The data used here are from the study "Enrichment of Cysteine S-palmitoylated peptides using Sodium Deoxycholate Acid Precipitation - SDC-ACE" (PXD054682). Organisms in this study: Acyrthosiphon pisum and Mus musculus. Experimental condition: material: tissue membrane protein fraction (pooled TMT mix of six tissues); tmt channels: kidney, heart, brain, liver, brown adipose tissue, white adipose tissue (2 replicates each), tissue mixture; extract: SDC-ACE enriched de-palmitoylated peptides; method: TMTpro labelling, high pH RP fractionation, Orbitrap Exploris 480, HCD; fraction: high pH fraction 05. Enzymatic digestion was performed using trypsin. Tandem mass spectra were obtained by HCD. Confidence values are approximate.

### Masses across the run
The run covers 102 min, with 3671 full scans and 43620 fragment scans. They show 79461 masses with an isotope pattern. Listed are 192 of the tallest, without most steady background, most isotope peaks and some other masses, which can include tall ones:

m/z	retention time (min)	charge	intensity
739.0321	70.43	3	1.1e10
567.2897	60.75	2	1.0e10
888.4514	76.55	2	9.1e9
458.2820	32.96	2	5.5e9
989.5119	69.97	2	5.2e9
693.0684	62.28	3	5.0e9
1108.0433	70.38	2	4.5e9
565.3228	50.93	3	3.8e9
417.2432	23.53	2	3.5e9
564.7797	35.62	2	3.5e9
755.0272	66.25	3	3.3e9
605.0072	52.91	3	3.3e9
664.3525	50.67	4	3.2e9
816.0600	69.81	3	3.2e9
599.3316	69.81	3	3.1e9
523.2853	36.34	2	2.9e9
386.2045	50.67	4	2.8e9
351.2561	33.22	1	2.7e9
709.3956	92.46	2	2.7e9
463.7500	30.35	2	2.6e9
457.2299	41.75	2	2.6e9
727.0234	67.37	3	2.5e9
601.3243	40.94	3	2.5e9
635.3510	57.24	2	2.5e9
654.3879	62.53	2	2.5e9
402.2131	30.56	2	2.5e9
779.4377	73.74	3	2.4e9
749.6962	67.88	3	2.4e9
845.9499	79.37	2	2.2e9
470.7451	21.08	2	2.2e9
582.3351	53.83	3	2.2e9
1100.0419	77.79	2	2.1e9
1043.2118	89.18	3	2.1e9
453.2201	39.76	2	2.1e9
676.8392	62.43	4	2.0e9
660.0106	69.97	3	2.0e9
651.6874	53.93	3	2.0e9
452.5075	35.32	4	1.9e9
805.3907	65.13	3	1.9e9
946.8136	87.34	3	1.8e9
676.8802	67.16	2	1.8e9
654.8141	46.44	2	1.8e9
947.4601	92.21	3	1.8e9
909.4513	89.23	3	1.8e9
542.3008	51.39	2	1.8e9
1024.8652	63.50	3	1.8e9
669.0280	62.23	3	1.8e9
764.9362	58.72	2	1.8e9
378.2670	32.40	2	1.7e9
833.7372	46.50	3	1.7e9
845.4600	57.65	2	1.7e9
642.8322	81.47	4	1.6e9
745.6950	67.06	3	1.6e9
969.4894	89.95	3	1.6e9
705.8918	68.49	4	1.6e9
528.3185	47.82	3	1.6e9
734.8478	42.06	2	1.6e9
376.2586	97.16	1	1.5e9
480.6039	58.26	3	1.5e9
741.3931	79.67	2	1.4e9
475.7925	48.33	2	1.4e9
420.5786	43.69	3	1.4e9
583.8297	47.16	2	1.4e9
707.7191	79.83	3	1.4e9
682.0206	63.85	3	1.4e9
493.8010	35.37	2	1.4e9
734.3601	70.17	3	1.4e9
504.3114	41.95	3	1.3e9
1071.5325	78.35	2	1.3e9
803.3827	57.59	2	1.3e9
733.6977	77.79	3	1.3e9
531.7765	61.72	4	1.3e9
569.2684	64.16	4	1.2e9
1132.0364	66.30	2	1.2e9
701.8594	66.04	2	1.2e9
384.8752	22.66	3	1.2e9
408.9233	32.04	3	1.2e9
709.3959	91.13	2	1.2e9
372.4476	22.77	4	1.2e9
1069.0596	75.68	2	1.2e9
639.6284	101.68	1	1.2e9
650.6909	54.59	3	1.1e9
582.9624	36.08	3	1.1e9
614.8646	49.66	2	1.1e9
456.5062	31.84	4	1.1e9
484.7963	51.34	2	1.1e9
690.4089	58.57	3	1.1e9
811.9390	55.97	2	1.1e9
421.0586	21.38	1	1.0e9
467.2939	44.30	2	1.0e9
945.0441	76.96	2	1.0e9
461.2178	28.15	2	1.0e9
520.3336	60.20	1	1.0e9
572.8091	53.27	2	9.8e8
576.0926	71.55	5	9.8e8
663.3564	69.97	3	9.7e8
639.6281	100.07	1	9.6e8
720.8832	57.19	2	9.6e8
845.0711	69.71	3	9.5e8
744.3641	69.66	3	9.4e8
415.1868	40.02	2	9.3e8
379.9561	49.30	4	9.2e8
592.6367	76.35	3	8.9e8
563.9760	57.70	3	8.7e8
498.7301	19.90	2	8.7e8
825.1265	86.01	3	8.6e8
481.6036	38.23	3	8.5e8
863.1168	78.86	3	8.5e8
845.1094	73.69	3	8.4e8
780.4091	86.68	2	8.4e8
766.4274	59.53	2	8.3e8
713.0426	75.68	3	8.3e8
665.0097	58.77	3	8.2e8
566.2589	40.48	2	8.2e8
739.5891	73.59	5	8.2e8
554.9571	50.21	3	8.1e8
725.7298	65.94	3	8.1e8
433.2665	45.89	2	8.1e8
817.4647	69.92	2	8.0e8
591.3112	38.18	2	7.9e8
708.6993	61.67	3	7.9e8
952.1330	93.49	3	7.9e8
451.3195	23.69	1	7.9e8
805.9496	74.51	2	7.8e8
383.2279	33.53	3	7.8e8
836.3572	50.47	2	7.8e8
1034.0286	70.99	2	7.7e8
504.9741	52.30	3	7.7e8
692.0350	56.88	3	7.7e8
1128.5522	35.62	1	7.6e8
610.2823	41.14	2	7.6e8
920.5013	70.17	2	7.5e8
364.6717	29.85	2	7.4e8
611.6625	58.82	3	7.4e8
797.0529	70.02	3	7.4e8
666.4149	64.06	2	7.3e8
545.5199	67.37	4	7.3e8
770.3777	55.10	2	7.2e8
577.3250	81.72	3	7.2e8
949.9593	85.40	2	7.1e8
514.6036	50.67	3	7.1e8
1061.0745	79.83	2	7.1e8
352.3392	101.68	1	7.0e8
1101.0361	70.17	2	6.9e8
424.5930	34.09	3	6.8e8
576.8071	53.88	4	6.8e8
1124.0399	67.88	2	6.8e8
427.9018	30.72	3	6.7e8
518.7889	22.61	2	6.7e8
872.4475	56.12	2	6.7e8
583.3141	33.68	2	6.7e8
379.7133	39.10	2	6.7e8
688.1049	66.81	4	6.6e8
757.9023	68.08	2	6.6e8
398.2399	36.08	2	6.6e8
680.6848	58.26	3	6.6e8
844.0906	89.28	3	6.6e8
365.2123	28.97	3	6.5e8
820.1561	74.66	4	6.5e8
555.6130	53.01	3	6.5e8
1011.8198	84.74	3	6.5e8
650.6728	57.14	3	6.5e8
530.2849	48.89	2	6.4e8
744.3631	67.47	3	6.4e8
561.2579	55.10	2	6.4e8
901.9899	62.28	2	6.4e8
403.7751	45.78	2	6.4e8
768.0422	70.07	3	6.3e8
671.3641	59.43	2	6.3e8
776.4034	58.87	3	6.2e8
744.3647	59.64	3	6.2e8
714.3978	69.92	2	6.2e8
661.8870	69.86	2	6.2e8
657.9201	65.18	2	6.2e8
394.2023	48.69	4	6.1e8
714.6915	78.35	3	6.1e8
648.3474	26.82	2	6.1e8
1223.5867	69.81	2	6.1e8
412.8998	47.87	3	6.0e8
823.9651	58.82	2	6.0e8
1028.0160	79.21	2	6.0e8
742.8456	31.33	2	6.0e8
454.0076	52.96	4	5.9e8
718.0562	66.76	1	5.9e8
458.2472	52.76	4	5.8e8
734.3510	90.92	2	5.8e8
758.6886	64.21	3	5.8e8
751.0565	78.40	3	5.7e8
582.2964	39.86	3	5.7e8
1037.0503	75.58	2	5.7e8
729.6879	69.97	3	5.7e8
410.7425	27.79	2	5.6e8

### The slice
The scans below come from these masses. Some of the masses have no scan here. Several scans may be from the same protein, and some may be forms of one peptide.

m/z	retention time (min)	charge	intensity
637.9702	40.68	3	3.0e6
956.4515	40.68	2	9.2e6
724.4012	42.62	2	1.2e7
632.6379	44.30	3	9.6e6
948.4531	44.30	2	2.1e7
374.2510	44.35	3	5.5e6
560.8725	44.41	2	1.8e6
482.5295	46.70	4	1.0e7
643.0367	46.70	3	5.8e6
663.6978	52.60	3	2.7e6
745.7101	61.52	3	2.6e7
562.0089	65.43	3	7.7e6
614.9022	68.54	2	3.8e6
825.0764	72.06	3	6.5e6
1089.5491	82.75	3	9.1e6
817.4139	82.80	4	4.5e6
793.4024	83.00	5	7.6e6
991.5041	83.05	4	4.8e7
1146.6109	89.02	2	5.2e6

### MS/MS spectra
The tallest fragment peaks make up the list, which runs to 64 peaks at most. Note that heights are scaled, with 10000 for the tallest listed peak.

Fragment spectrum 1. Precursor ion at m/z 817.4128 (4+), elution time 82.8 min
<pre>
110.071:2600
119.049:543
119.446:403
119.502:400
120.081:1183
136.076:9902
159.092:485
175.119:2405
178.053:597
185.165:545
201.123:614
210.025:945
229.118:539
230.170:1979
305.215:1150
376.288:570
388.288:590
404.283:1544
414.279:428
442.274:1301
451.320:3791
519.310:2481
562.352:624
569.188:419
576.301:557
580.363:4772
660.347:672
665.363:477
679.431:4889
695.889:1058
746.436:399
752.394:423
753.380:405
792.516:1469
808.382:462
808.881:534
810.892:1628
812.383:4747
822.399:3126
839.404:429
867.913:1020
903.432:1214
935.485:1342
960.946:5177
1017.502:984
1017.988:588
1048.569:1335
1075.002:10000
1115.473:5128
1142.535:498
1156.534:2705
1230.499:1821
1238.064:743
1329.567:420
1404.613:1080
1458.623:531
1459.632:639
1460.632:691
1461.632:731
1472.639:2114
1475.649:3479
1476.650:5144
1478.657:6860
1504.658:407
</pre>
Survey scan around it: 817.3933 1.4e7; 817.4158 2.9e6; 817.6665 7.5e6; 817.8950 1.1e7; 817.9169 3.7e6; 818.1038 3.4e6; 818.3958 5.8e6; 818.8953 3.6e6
Suggested sequence: [TMTpro]-C[Carbamidomethyl]SLSWGRPQEDGGADIDYYIVEK[TMTpro] (confident)
Protein: Titin (Ttn, A2ASS6)
Fragment ions: [(451.320, "y1 +K[TMTpro]"), (580.363, "y2 +E"), (679.431, "y3 +V"), (792.516, "y4 +I"), (665.363, "b3 +[TMTpro]-C[Carbamidomethyl]SL"), (752.394, "b4 +S"), (576.301, "b7++ +WGR"), (753.380, "b10++ +PQE"), (810.892, "b11++ +D"), (839.404, "b12++ +G"), (867.913, "b13++ +G"), (903.432, "b14++ +A"), (960.946, "b15++ +D"), (1075.002, "b17++ +ID"), (1156.534, "b18++ +Y"), (1238.064, "b19++ +Y"), (562.352, "y2-H2O"), (201.123, "internal-SL"), (229.118, "internal-DI"), (136.076, "immonium Y"), (159.092, "immonium W"), (305.215, "whole tag")]

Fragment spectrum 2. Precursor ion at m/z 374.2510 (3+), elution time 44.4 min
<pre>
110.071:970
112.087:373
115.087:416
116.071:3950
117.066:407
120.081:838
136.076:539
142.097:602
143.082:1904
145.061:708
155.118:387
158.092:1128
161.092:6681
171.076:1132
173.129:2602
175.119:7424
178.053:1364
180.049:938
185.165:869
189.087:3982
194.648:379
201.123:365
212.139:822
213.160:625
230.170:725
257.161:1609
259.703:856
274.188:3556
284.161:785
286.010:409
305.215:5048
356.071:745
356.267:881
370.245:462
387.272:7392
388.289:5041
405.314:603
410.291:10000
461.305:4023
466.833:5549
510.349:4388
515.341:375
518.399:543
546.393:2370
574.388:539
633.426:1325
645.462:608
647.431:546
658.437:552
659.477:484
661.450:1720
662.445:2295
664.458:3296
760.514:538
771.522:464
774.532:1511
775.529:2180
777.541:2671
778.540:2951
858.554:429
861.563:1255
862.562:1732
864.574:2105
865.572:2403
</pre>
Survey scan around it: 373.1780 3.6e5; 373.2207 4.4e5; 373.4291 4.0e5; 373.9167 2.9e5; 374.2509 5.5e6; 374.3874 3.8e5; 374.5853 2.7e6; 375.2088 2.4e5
Suggested sequence: TSIK[TMTpro]IVR (confident)
Protein: Titin (Ttn, A2ASS6)
Fragment ions: [(175.119, "y1 +R"), (274.188, "y2 +V"), (387.272, "y3 +I"), (410.291, "y4++ +K[TMTpro]"), (466.833, "y5++ +I"), (510.349, "y6++ +S"), (189.087, "b2 +TS"), (158.092, "y1-NH3"), (257.161, "y2-NH3"), (370.245, "y3-NH3"), (171.076, "b2-H2O"), (284.161, "b3-H2O"), (161.092, "a2"), (173.129, "internal-SI-CO"), (185.165, "internal-IV-CO"), (201.123, "internal-SI"), (213.160, "internal-IV"), (518.399, "internal-IK[TMTpro]-CO"), (546.393, "internal-IK[TMTpro]"), (633.426, "internal-SIK[TMTpro]"), (645.462, "internal-K[TMTpro]IV"), (659.477, "internal-IK[TMTpro]I"), (112.087, "immonium R-NH3"), (305.215, "whole tag")]

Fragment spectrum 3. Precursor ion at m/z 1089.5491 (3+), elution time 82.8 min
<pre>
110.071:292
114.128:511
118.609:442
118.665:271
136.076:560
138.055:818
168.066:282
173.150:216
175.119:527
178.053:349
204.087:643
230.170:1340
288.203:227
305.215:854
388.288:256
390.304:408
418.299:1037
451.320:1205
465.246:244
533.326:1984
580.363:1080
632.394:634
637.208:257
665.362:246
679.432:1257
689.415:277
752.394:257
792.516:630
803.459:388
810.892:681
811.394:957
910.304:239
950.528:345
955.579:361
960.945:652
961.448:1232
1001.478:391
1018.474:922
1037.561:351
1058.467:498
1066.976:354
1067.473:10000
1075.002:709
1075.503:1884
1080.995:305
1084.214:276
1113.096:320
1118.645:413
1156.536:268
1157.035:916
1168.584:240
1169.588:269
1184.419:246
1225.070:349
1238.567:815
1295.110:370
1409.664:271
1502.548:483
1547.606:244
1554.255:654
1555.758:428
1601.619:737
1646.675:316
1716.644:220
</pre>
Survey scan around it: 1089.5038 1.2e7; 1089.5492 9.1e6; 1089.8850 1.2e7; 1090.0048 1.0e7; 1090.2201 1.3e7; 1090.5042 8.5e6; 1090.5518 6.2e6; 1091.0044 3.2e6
Same neutral mass as scan 1, at another charge and at about the same time. Shared peaks include scan 1's b11++, b15++, b17++, b18++, y1, y2, y3 and y4.
Suggested sequence: [TMTpro]-C[Carbamidomethyl]SLSWGRPQEDGGADIDYYIVEK[TMTpro] (confident)
Protein: Titin (Ttn, A2ASS6)
Fragment ions: [(451.320, "y1 +K[TMTpro]"), (580.363, "y2 +E"), (679.432, "y3 +V"), (792.516, "y4 +I"), (955.579, "y5 +Y"), (1118.645, "y6 +Y"), (465.246, "b1 +[TMTpro]-C[Carbamidomethyl]"), (665.362, "b3 +SL"), (752.394, "b4 +S"), (810.892, "b11++"), (960.945, "b15++"), (1075.002, "b17++ +ID"), (1156.536, "b18++ +Y"), (1001.478, "y15-NH3++"), (136.076, "immonium Y"), (305.215, "whole tag"), (811.394, "b11++ isotope"), (961.448, "b15++ isotope")]

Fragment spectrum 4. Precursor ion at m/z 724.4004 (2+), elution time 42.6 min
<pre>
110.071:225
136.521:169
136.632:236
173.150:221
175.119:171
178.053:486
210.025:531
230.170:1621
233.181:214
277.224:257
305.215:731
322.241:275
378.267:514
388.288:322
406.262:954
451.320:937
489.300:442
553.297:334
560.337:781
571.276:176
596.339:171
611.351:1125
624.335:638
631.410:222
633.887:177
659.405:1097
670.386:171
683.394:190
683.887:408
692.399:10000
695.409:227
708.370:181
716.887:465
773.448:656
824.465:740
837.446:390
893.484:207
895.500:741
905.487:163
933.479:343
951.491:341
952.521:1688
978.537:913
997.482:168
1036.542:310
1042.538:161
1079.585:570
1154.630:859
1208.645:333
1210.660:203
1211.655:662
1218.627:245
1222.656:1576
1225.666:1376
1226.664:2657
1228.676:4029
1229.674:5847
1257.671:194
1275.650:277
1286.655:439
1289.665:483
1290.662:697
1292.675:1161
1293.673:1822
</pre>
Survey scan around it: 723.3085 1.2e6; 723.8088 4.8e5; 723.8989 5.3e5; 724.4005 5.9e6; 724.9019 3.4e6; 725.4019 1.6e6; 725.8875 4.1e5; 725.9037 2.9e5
Suggested sequence: [TMTpro]-TM[Oxidation]AVNC[Carbamidomethyl]K[TMTpro] (fairly confident)
Protein: Titin (Ttn, A2ASS6)
Fragment ions: [(451.320, "y1 +K[TMTpro]"), (611.351, "y2 +C[Carbamidomethyl]"), (824.465, "y4 +VN"), (895.500, "y5 +A"), (1042.538, "y6 +M[Oxidation]"), (406.262, "b1 +[TMTpro]-T"), (553.297, "b2 +M[Oxidation]"), (624.335, "b3 +A"), (837.446, "b5 +VN"), (997.482, "b6 +C[Carbamidomethyl]"), (708.370, "y3-NH3"), (978.537, "y6-CH4SO"), (489.300, "b2-CH4SO"), (560.337, "b3-CH4SO"), (659.405, "b4-CH4SO"), (773.448, "b5-CH4SO"), (933.479, "b6-CH4SO"), (378.267, "a1"), (596.339, "a3"), (692.399, "prec-CH4SO++"), (305.215, "whole tag")]

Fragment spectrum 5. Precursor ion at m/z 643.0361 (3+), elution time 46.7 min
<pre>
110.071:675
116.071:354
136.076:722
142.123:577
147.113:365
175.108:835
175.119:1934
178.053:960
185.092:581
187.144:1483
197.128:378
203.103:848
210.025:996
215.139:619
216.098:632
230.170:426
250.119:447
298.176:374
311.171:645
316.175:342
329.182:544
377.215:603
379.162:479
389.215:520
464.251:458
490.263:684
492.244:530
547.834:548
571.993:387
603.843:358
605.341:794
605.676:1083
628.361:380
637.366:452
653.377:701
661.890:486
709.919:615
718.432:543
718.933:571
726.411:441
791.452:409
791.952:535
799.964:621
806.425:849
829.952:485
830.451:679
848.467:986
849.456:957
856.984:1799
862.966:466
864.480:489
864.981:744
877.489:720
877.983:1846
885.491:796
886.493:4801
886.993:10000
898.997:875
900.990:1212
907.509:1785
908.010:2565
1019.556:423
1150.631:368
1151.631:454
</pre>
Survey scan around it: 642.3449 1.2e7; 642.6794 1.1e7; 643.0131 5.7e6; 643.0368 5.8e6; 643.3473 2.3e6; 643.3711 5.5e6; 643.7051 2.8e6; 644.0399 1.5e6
Suggested sequence: ITNYIVEK[TMTpro]RETTR (confident)
Protein: Titin (Ttn, A2ASS6)
Fragment ions: [(175.119, "y1 +R"), (377.215, "y3 +TT"), (547.834, "y6++ +K[TMTpro]RE"), (661.890, "y8++ +VE"), (718.432, "y9++ +I"), (799.964, "y10++ +Y"), (856.984, "y11++ +N"), (907.509, "y12++ +T"), (605.341, "y12+++"), (215.139, "b2 +IT"), (329.182, "b3 +N"), (492.244, "b4 +Y"), (603.843, "y7-NH3++"), (653.377, "y8-NH3++"), (709.919, "y9-NH3++"), (791.452, "y10-NH3++"), (848.467, "y11-NH3++"), (898.997, "y12-NH3++"), (197.128, "b2-H2O"), (311.171, "b3-H2O"), (187.144, "a2"), (464.251, "a4"), (637.366, "prec-NH3+++"), (379.162, "internal-TNY"), (490.263, "internal-NYIV"), (136.076, "immonium Y"), (605.676, "y12+++ isotope"), (718.933, "y9++ isotope"), (791.952, "y10-NH3++ isotope"), (908.010, "y12++ isotope")]

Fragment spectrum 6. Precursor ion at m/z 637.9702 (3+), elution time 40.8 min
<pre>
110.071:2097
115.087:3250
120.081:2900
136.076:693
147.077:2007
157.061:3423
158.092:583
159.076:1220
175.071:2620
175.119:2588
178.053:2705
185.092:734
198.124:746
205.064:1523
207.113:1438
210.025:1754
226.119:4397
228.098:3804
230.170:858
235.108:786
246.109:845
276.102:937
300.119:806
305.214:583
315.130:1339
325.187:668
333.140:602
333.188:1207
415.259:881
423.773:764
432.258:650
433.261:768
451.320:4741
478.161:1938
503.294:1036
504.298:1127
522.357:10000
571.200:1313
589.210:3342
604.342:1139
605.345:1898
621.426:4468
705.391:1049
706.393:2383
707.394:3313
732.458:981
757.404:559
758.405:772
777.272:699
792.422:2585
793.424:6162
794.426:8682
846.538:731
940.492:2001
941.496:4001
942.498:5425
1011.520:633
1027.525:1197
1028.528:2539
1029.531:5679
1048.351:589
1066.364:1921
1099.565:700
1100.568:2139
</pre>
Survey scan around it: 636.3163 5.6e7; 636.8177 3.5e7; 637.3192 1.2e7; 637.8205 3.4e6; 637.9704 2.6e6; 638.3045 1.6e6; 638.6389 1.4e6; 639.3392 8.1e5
Suggested sequence: M[Oxidation]GASDPSDSSDPQVAK[TMTpro] (confident)
Protein: Titin (Ttn, A2ASS6)
Fragment ions: [(451.320, "y1 +K[TMTpro]"), (522.357, "y2 +A"), (621.426, "y3 +V"), (846.538, "y5 +PQ"), (423.773, "y5++"), (205.064, "b2 +M[Oxidation]G"), (276.102, "b3 +A"), (478.161, "b5 +SD"), (777.272, "b8 +PSD"), (1066.364, "b11 +SSD"), (732.458, "y4-NH3"), (415.259, "y5-NH3++"), (1048.351, "b11-H2O"), (300.119, "internal-SDP"), (325.187, "internal-PQV"), (589.210, "internal-PSDSSD"), (305.214, "whole tag")]

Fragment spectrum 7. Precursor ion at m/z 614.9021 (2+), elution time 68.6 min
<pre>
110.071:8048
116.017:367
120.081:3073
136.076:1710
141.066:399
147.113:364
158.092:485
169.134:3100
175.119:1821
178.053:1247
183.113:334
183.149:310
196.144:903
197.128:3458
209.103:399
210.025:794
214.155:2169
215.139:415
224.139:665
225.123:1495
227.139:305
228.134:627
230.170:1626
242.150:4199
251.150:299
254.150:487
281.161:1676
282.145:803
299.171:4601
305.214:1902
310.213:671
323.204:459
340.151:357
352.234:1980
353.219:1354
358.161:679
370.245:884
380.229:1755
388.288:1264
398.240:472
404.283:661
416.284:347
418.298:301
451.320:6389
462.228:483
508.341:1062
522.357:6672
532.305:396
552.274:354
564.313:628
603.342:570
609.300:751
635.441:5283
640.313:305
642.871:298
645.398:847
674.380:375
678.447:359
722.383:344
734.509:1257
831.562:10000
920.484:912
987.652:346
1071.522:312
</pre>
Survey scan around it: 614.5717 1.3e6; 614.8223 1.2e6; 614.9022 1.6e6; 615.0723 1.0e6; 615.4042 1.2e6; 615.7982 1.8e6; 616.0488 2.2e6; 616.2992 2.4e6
Suggested sequence: QLGVPVIAK[TMTpro] (confident)
Protein: Titin (Ttn, A2ASS6)
Fragment ions: [(451.320, "y1 +K[TMTpro]"), (522.357, "y2 +A"), (635.441, "y3 +I"), (734.509, "y4 +V"), (831.562, "y5 +P"), (416.284, "y5++"), (987.652, "y7 +GV"), (242.150, "b2 +QL"), (299.171, "b3 +G"), (398.240, "b4 +V"), (224.139, "b2-H2O"), (225.123, "b2-NH3"), (281.161, "b3-H2O"), (282.145, "b3-NH3"), (380.229, "b4-H2O"), (214.155, "a2"), (370.245, "a4"), (169.134, "internal-VP-CO"), (197.128, "internal-VP"), (254.150, "internal-GVP"), (310.213, "internal-PVI"), (353.219, "internal-GVPV"), (305.214, "whole tag")]

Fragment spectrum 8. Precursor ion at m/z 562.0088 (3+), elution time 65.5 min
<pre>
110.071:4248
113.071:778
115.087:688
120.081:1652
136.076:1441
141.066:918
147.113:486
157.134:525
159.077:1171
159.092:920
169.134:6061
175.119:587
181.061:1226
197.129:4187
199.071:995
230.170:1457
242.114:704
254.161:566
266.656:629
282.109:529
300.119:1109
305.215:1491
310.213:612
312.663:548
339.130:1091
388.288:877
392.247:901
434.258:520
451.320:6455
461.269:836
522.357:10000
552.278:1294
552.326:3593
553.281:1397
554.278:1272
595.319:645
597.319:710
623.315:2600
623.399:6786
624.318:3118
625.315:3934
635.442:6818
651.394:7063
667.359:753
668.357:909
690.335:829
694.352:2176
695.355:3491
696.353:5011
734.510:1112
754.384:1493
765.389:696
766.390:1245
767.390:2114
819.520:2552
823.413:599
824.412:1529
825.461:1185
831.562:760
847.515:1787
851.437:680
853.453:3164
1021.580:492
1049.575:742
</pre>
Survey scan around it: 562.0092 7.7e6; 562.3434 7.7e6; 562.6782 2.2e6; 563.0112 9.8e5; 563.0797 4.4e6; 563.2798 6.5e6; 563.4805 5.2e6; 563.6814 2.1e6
Relative to scan 7, this peptide measures about 455.21 Da heavier. Recurring here: scan 7's y1, y2, y3, y4 and y5. Moved by the same mass: scan 7's b3 to 754.384 (b7 here), b4 to 853.453 (b8 here).
Suggested sequence: SDPRQLGVPVIAK[TMTpro] (confident)
Protein: Titin (Ttn, A2ASS6)
Fragment ions: [(451.320, "y1 +K[TMTpro]"), (522.357, "y2 +A"), (635.442, "y3 +I"), (734.510, "y4 +V"), (831.562, "y5 +P"), (300.119, "b3 +SDP"), (754.384, "b7"), (853.453, "b8 +V"), (1049.575, "b10 +PV"), (282.109, "b3-H2O"), (825.461, "a8"), (1021.580, "a10"), (310.213, "internal-PVI"), (552.326, "internal-PRQLG"), (651.394, "internal-PRQLGV"), (305.215, "whole tag")]

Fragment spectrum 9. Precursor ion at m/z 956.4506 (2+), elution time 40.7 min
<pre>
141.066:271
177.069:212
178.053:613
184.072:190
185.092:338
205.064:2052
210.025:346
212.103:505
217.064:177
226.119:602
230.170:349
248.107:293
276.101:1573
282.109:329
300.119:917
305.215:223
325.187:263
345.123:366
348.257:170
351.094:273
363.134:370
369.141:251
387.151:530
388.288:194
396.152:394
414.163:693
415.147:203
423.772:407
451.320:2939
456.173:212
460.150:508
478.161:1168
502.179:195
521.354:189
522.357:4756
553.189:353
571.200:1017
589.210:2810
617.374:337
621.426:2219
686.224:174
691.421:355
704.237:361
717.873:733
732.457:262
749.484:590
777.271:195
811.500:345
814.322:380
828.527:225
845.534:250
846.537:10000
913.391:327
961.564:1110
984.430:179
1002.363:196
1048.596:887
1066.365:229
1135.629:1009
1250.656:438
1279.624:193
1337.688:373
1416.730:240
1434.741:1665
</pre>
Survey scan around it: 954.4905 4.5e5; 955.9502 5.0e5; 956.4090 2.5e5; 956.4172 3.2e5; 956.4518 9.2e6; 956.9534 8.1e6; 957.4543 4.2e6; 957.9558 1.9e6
The same neutral mass as scan 6, in a different charge state and at about the same time. Recurring here: scan 6's b3, b5, b8, b11, y1, y2, y3 and y5.
Suggested sequence: M[Oxidation]GASDPSDSSDPQVAK[TMTpro] (confident)
Protein: Titin (Ttn, A2ASS6)
Fragment ions: [(451.320, "y1 +K[TMTpro]"), (522.357, "y2 +A"), (621.426, "y3 +V"), (749.484, "y4 +Q"), (846.537, "y5 +P"), (961.564, "y6 +D"), (1048.596, "y7 +S"), (1135.629, "y8 +S"), (1250.656, "y9 +D"), (1337.688, "y10 +S"), (1434.741, "y11 +P"), (717.873, "y11++"), (205.064, "b2 +M[Oxidation]G"), (276.101, "b3 +A"), (363.134, "b4 +S"), (478.161, "b5 +D"), (777.271, "b8 +PSD"), (1066.365, "b11 +SSD"), (732.457, "y4-NH3"), (1416.730, "y11-H2O"), (141.066, "b2-CH4SO"), (212.103, "b3-CH4SO"), (345.123, "b4-H2O"), (414.163, "b5-CH4SO"), (460.150, "b5-H2O"), (1002.363, "b11-CH4SO"), (177.069, "a2"), (248.107, "a3"), (185.092, "internal-PS"), (226.119, "internal-PQ"), (282.109, "internal-SDP-H2O"), (300.119, "internal-SDP"), (325.187, "internal-PQV"), (387.151, "internal-SDPS"), (415.147, "internal-DPSD"), (589.210, "internal-PSDSSD"), (305.215, "whole tag")]

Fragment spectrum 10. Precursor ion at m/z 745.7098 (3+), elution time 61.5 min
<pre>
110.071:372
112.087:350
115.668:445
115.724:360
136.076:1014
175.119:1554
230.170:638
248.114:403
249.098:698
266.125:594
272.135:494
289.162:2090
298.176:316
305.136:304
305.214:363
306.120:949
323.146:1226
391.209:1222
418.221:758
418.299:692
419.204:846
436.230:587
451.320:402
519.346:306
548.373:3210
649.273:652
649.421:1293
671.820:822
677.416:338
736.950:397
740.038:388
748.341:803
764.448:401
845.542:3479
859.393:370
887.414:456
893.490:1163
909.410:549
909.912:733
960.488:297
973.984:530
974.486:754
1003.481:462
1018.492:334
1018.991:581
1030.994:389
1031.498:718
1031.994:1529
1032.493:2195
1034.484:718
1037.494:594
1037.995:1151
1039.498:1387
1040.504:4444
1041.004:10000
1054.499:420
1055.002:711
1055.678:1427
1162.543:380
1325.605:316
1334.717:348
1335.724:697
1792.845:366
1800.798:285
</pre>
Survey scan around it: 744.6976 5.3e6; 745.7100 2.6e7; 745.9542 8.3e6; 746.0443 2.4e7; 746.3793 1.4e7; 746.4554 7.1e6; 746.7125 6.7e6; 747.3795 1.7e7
Suggested sequence: [TMTpro]-LTTGSEYQFRVC[Carbamidomethyl]AENR (confident)
Protein: Titin (Ttn, A2ASS6)
Fragment ions: [(175.119, "y1 +R"), (289.162, "y2 +N"), (649.273, "y5 +C[Carbamidomethyl]AE"), (748.341, "y6 +V"), (671.820, "y10++"), (909.410, "y15++"), (418.299, "b1 +[TMTpro]-L"), (519.346, "b2 +T"), (677.416, "b4 +TG"), (764.448, "b5 +S"), (893.490, "b6 +E"), (973.984, "b14++"), (272.135, "y2-NH3"), (887.414, "y7-NH3"), (1034.484, "y8-NH3"), (1162.543, "y9-NH3"), (1325.605, "y10-NH3"), (1800.798, "y15-NH3"), (649.421, "a4"), (740.038, "prec-NH3+++"), (112.087, "immonium R-NH3"), (136.076, "immonium Y"), (305.214, "whole tag"), (909.912, "y15++ isotope"), (974.486, "b14++ isotope")]

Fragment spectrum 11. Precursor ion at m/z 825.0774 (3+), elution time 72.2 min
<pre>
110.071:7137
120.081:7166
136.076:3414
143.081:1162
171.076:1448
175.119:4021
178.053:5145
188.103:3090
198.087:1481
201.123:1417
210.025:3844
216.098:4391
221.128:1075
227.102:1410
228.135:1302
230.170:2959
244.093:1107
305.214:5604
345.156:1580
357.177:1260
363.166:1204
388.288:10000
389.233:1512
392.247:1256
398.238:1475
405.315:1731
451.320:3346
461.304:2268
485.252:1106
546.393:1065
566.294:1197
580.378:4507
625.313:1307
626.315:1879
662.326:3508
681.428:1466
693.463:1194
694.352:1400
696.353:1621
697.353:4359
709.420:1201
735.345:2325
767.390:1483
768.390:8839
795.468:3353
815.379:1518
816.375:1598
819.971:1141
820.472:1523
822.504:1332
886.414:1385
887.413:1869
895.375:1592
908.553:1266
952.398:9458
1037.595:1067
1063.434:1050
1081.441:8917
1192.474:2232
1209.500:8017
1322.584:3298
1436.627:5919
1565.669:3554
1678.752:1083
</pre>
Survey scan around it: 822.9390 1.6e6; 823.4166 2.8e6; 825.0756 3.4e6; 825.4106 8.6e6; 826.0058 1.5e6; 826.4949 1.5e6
Suggested sequence: NTFK[TMTpro]IENLQEGC[Carbamidomethyl]SYYFR (confident)
Protein: Titin (Ttn, A2ASS6)
Fragment ions: [(175.119, "y1 +R"), (485.252, "y3 +YF"), (735.345, "y5 +SY"), (895.375, "y6 +C[Carbamidomethyl]"), (952.398, "y7 +G"), (1081.441, "y8 +E"), (1209.500, "y9 +Q"), (1322.584, "y10 +L"), (1436.627, "y11 +N"), (1565.669, "y12 +E"), (1678.752, "y13 +I"), (216.098, "b2 +NT"), (363.166, "b3 +F"), (795.468, "b4 +K[TMTpro]"), (398.238, "b4++"), (908.553, "b5 +I"), (1037.595, "b6 +E"), (1063.434, "y8-H2O"), (1192.474, "y9-NH3"), (198.087, "b2-H2O"), (345.156, "b3-H2O"), (389.233, "b4-H2O++"), (188.103, "a2"), (228.135, "internal-NL"), (244.093, "internal-EN"), (357.177, "internal-IEN"), (546.393, "internal-K[TMTpro]I"), (580.378, "internal-FK[TMTpro]"), (681.428, "internal-TFK[TMTpro]"), (693.463, "internal-FK[TMTpro]I"), (822.504, "internal-FK[TMTpro]IE"), (120.081, "immonium F"), (136.076, "immonium Y"), (305.214, "whole tag")]

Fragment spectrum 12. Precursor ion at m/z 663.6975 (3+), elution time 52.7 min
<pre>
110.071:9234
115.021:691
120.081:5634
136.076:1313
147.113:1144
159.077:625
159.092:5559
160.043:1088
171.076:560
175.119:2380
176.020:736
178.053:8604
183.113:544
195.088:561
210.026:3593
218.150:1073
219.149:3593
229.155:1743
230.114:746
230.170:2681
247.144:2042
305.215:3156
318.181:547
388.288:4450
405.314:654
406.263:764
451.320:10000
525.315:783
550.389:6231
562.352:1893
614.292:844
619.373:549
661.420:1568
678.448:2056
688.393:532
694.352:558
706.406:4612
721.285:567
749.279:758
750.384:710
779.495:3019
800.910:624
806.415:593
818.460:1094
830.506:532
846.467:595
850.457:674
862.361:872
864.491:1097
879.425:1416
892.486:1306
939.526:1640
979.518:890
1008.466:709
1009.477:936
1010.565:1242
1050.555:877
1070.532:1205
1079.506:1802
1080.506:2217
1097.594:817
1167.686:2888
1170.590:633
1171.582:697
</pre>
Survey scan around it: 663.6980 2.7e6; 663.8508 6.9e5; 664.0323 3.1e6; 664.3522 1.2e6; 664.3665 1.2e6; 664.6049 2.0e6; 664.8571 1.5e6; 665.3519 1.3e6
Suggested sequence: GSEK[TMTpro]WSAC[Carbamidomethyl]TQVK[TMTpro] (confident)
Protein: Titin (Ttn, A2ASS6)
Fragment ions: [(451.320, "y1 +K[TMTpro]"), (550.389, "y2 +V"), (678.448, "y3 +Q"), (779.495, "y4 +T"), (939.526, "y5 +C[Carbamidomethyl]"), (1010.565, "y6 +A"), (1097.594, "y7 +S"), (706.406, "b4"), (892.486, "b5 +W"), (979.518, "b6 +S"), (1050.555, "b7 +A"), (661.420, "y3-NH3"), (688.393, "b4-H2O"), (864.491, "a5"), (159.092, "immonium W"), (305.215, "whole tag")]

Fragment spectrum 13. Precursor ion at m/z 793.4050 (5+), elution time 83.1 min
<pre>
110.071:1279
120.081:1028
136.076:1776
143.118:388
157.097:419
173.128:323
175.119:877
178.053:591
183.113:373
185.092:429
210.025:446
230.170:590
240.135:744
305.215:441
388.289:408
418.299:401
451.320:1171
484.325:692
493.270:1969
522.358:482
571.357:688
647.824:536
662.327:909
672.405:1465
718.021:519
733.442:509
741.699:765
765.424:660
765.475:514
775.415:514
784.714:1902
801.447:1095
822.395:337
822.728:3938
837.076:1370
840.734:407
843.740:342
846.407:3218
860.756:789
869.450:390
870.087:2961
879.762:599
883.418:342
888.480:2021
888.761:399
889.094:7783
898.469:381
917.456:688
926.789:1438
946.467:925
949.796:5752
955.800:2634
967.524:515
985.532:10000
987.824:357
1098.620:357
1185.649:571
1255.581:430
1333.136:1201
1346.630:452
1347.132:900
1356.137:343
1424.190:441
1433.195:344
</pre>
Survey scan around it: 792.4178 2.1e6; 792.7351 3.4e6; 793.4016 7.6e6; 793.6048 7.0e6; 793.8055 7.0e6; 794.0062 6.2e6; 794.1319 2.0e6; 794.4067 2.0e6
Suggested sequence: [TMTpro]-STGLREGC[Carbamidomethyl]EYEYRVFAENAAGLSLPSETSPLVR (confident)
Protein: Titin (Ttn, A2ASS6)
Fragment ions: [(175.119, "y1 +R"), (484.325, "y4 +PLV"), (571.357, "y5 +S"), (672.405, "y6 +T"), (801.447, "y7 +E"), (888.480, "y8 +S"), (985.532, "y9 +P"), (493.270, "y9++"), (1098.620, "y10 +L"), (1185.649, "y11 +S"), (647.824, "b9++"), (718.021, "b15+++"), (741.699, "b16+++ +A"), (784.714, "b17+++ +E"), (822.728, "b18+++ +N"), (846.407, "b19+++ +A"), (870.087, "b20+++ +A"), (1333.136, "b21++ +G"), (889.094, "b21+++"), (926.789, "b22+++ +L"), (1433.195, "b23++ +S"), (955.800, "b23+++"), (967.524, "y9-H2O"), (1424.190, "b23-H2O++"), (157.097, "internal-PS-CO"), (185.092, "internal-PS"), (120.081, "immonium F"), (136.076, "immonium Y"), (305.215, "whole tag")]

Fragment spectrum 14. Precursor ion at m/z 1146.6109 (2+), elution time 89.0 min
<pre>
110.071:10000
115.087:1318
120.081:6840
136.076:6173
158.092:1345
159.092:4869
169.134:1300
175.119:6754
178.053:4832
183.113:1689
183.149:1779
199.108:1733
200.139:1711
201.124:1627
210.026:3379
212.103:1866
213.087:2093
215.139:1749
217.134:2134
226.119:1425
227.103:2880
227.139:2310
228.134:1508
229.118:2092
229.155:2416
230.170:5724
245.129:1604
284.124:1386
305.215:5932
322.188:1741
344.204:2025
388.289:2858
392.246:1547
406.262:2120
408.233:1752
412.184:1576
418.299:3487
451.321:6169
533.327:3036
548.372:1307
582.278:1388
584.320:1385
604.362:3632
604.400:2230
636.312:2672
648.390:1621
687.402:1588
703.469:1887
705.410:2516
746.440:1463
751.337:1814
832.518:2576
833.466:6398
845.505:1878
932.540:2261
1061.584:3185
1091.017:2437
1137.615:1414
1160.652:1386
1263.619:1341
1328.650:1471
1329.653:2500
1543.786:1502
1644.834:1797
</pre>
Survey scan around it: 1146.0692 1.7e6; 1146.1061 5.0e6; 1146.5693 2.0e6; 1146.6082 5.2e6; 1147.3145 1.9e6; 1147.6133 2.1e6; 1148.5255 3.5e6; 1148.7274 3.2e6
Suggested sequence: [TMTpro]-TLETTISGLTAGEEYVFR at M+1 (leaning)
Protein: Titin (Ttn, A2ASS6), if the peptide is right
Fragment ions: [(175.119, "y1 +R"), (322.188, "y2 +F"), (584.320, "y4 +YV"), (1328.650, "y12"), (406.262, "b1 +[TMTpro]-T"), (648.390, "b3 +LE"), (158.092, "y1-NH3"), (120.081, "immonium F"), (136.076, "immonium Y"), (305.215, "whole tag"), (1329.653, "y12 isotope")]

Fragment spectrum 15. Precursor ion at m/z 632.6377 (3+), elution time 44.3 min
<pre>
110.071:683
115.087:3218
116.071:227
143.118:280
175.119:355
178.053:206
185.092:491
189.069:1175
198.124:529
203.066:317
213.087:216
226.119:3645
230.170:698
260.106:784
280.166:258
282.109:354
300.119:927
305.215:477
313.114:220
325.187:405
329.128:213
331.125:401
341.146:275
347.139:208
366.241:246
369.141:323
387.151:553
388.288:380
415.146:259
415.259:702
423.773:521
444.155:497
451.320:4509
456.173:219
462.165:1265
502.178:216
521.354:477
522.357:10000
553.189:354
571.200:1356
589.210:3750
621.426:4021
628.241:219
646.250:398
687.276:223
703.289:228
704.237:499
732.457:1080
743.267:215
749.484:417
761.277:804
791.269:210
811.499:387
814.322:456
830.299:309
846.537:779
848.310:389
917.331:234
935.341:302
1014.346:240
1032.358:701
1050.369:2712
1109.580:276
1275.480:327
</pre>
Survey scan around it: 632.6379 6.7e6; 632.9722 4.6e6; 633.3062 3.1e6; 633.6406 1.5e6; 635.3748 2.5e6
Against scan 9, the neutral mass is about 16.00 Da lighter. Recurring here: that scan's y1, y2, y3, y4 and y5. Moved by the same mass: that scan's b2 to 189.069, b3 to 260.106, b4 to 347.139, b5 to 462.165, b8 to 761.277.
Suggested sequence: MGASDPSDSSDPQVAK[TMTpro] (confident)
Protein: Titin (Ttn, A2ASS6)
Fragment ions: [(451.320, "y1 +K[TMTpro]"), (522.357, "y2 +A"), (621.426, "y3 +V"), (749.484, "y4 +Q"), (846.537, "y5 +P"), (423.773, "y5++"), (189.069, "b2 +MG"), (260.106, "b3 +A"), (347.139, "b4 +S"), (462.165, "b5 +D"), (646.250, "b7 +PS"), (761.277, "b8 +D"), (848.310, "b9 +S"), (935.341, "b10 +S"), (1050.369, "b11 +D"), (1275.480, "b13 +PQ"), (732.457, "y4-NH3"), (415.259, "y5-NH3++"), (329.128, "b4-H2O"), (444.155, "b5-H2O"), (628.241, "b7-H2O"), (743.267, "b8-H2O"), (830.299, "b9-H2O"), (917.331, "b10-H2O"), (1032.358, "b11-H2O"), (185.092, "internal-PS"), (198.124, "internal-PQ-CO"), (203.066, "internal-SD"), (213.087, "internal-DP"), (226.119, "internal-PQ"), (282.109, "internal-SDP-H2O"), (300.119, "internal-SDP"), (325.187, "internal-PQV"), (331.125, "internal-GASD"), (341.146, "internal-DPQ"), (387.151, "internal-SDPS"), (415.146, "internal-DPSD"), (589.210, "internal-PSDSSD"), (305.215, "whole tag")]

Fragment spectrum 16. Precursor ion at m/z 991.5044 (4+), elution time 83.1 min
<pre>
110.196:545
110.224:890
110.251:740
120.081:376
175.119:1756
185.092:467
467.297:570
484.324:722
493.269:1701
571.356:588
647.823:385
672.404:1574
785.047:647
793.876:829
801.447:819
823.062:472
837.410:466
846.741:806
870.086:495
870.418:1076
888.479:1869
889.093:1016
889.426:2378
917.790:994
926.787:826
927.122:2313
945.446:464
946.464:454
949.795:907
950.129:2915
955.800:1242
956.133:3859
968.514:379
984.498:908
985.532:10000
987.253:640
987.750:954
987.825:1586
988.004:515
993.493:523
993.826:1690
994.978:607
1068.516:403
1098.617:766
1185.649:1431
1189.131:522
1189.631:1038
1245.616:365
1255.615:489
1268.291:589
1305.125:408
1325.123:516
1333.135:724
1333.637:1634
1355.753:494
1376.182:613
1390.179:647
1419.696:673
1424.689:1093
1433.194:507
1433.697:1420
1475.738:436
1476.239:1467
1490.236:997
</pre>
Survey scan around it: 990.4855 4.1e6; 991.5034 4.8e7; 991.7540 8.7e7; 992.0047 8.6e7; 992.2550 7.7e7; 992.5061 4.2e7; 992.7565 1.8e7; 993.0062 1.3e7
Same neutral mass as scan 13, at another charge and at about the same time. The peaks in common include that scan's y5, y6, y7, y8, y9, y9++, y10 and y11.
Suggested sequence: [TMTpro]-STGLREGC[Carbamidomethyl]EYEYRVFAENAAGLSLPSETSPLVR (fairly confident)
Protein: Titin (Ttn, A2ASS6)
Fragment ions: [(175.119, "y1 +R"), (484.324, "y4 +PLV"), (571.356, "y5 +S"), (672.404, "y6 +T"), (801.447, "y7 +E"), (888.479, "y8 +S"), (985.532, "y9 +P"), (493.269, "y9++"), (1098.617, "y10 +L"), (1185.649, "y11 +S"), (1355.753, "y13 +GL"), (1189.131, "y22++"), (647.823, "b9++"), (793.876, "b11++ +YE"), (870.086, "b20+++"), (1333.135, "b21++ +G"), (889.093, "b21+++"), (926.787, "b22+++ +L"), (1433.194, "b23++ +S"), (955.800, "b23+++"), (993.493, "b24+++ +L"), (467.297, "y4-NH3"), (968.514, "y9-NH3"), (1424.689, "b23-NH3++"), (987.253, "prec-NH3++++"), (185.092, "internal-PS"), (120.081, "immonium F"), (870.418, "b20+++ isotope"), (889.426, "b21+++ isotope"), (927.122, "b22+++ isotope"), (956.133, "b23+++ isotope"), (993.826, "b24+++ isotope"), (1189.631, "y22++ isotope"), (1333.637, "b21++ isotope"), (1433.697, "b23++ isotope")]

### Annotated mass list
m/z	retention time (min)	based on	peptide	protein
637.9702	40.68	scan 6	M[Oxidation]GASDPSDSSDPQVAK[TMTpro]	Ttn
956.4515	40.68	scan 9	M[Oxidation]GASDPSDSSDPQVAK[TMTpro]	Ttn
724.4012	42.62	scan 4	[TMTpro]-TM[Oxidation]AVNC[Carbamidomethyl]K[TMTpro]	Ttn
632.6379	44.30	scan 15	MGASDPSDSSDPQVAK[TMTpro]	Ttn
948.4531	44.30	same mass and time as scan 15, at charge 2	MGASDPSDSSDPQVAK[TMTpro]	Ttn
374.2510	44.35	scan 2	TSIK[TMTpro]IVR	Ttn
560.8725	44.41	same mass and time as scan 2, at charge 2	TSIK[TMTpro]IVR	Ttn
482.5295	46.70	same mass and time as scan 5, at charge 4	ITNYIVEK[TMTpro]RETTR	Ttn
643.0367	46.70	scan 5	ITNYIVEK[TMTpro]RETTR	Ttn
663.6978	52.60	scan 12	GSEK[TMTpro]WSAC[Carbamidomethyl]TQVK[TMTpro]	Ttn
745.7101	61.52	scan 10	[TMTpro]-LTTGSEYQFRVC[Carbamidomethyl]AENR	Ttn
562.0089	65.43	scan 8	SDPRQLGVPVIAK[TMTpro]	Ttn
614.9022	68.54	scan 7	QLGVPVIAK[TMTpro]	Ttn
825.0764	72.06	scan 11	NTFK[TMTpro]IENLQEGC[Carbamidomethyl]SYYFR	Ttn
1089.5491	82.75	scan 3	[TMTpro]-C[Carbamidomethyl]SLSWGRPQEDGGADIDYYIVEK[TMTpro]	Ttn
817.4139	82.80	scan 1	[TMTpro]-C[Carbamidomethyl]SLSWGRPQEDGGADIDYYIVEK[TMTpro]	Ttn
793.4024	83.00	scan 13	[TMTpro]-STGLREGC[Carbamidomethyl]EYEYRVFAENAAGLSLPSETSPLVR	Ttn
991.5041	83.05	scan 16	[TMTpro]-STGLREGC[Carbamidomethyl]EYEYRVFAENAAGLSLPSETSPLVR	Ttn
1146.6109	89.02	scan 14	[TMTpro]-TLETTISGLTAGEEYVFR at M+1 (uncertain)	Ttn, if the peptide is right

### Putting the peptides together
- Scans 1, 2, 3, 4, 5, 6, 7, 8, 9, 10, 11, 12, 13, 15 and 16: 11 peptides of Titin (Ttn, A2ASS6). These scans cover residues 27019-27031, 27044-27060, 27127-27138, 27166-27178, 27333-27355, 27661-27667, 27689-27711, 27833-27865 and 27952-27967 of its 35213 residues. Scan 14 may belong here too.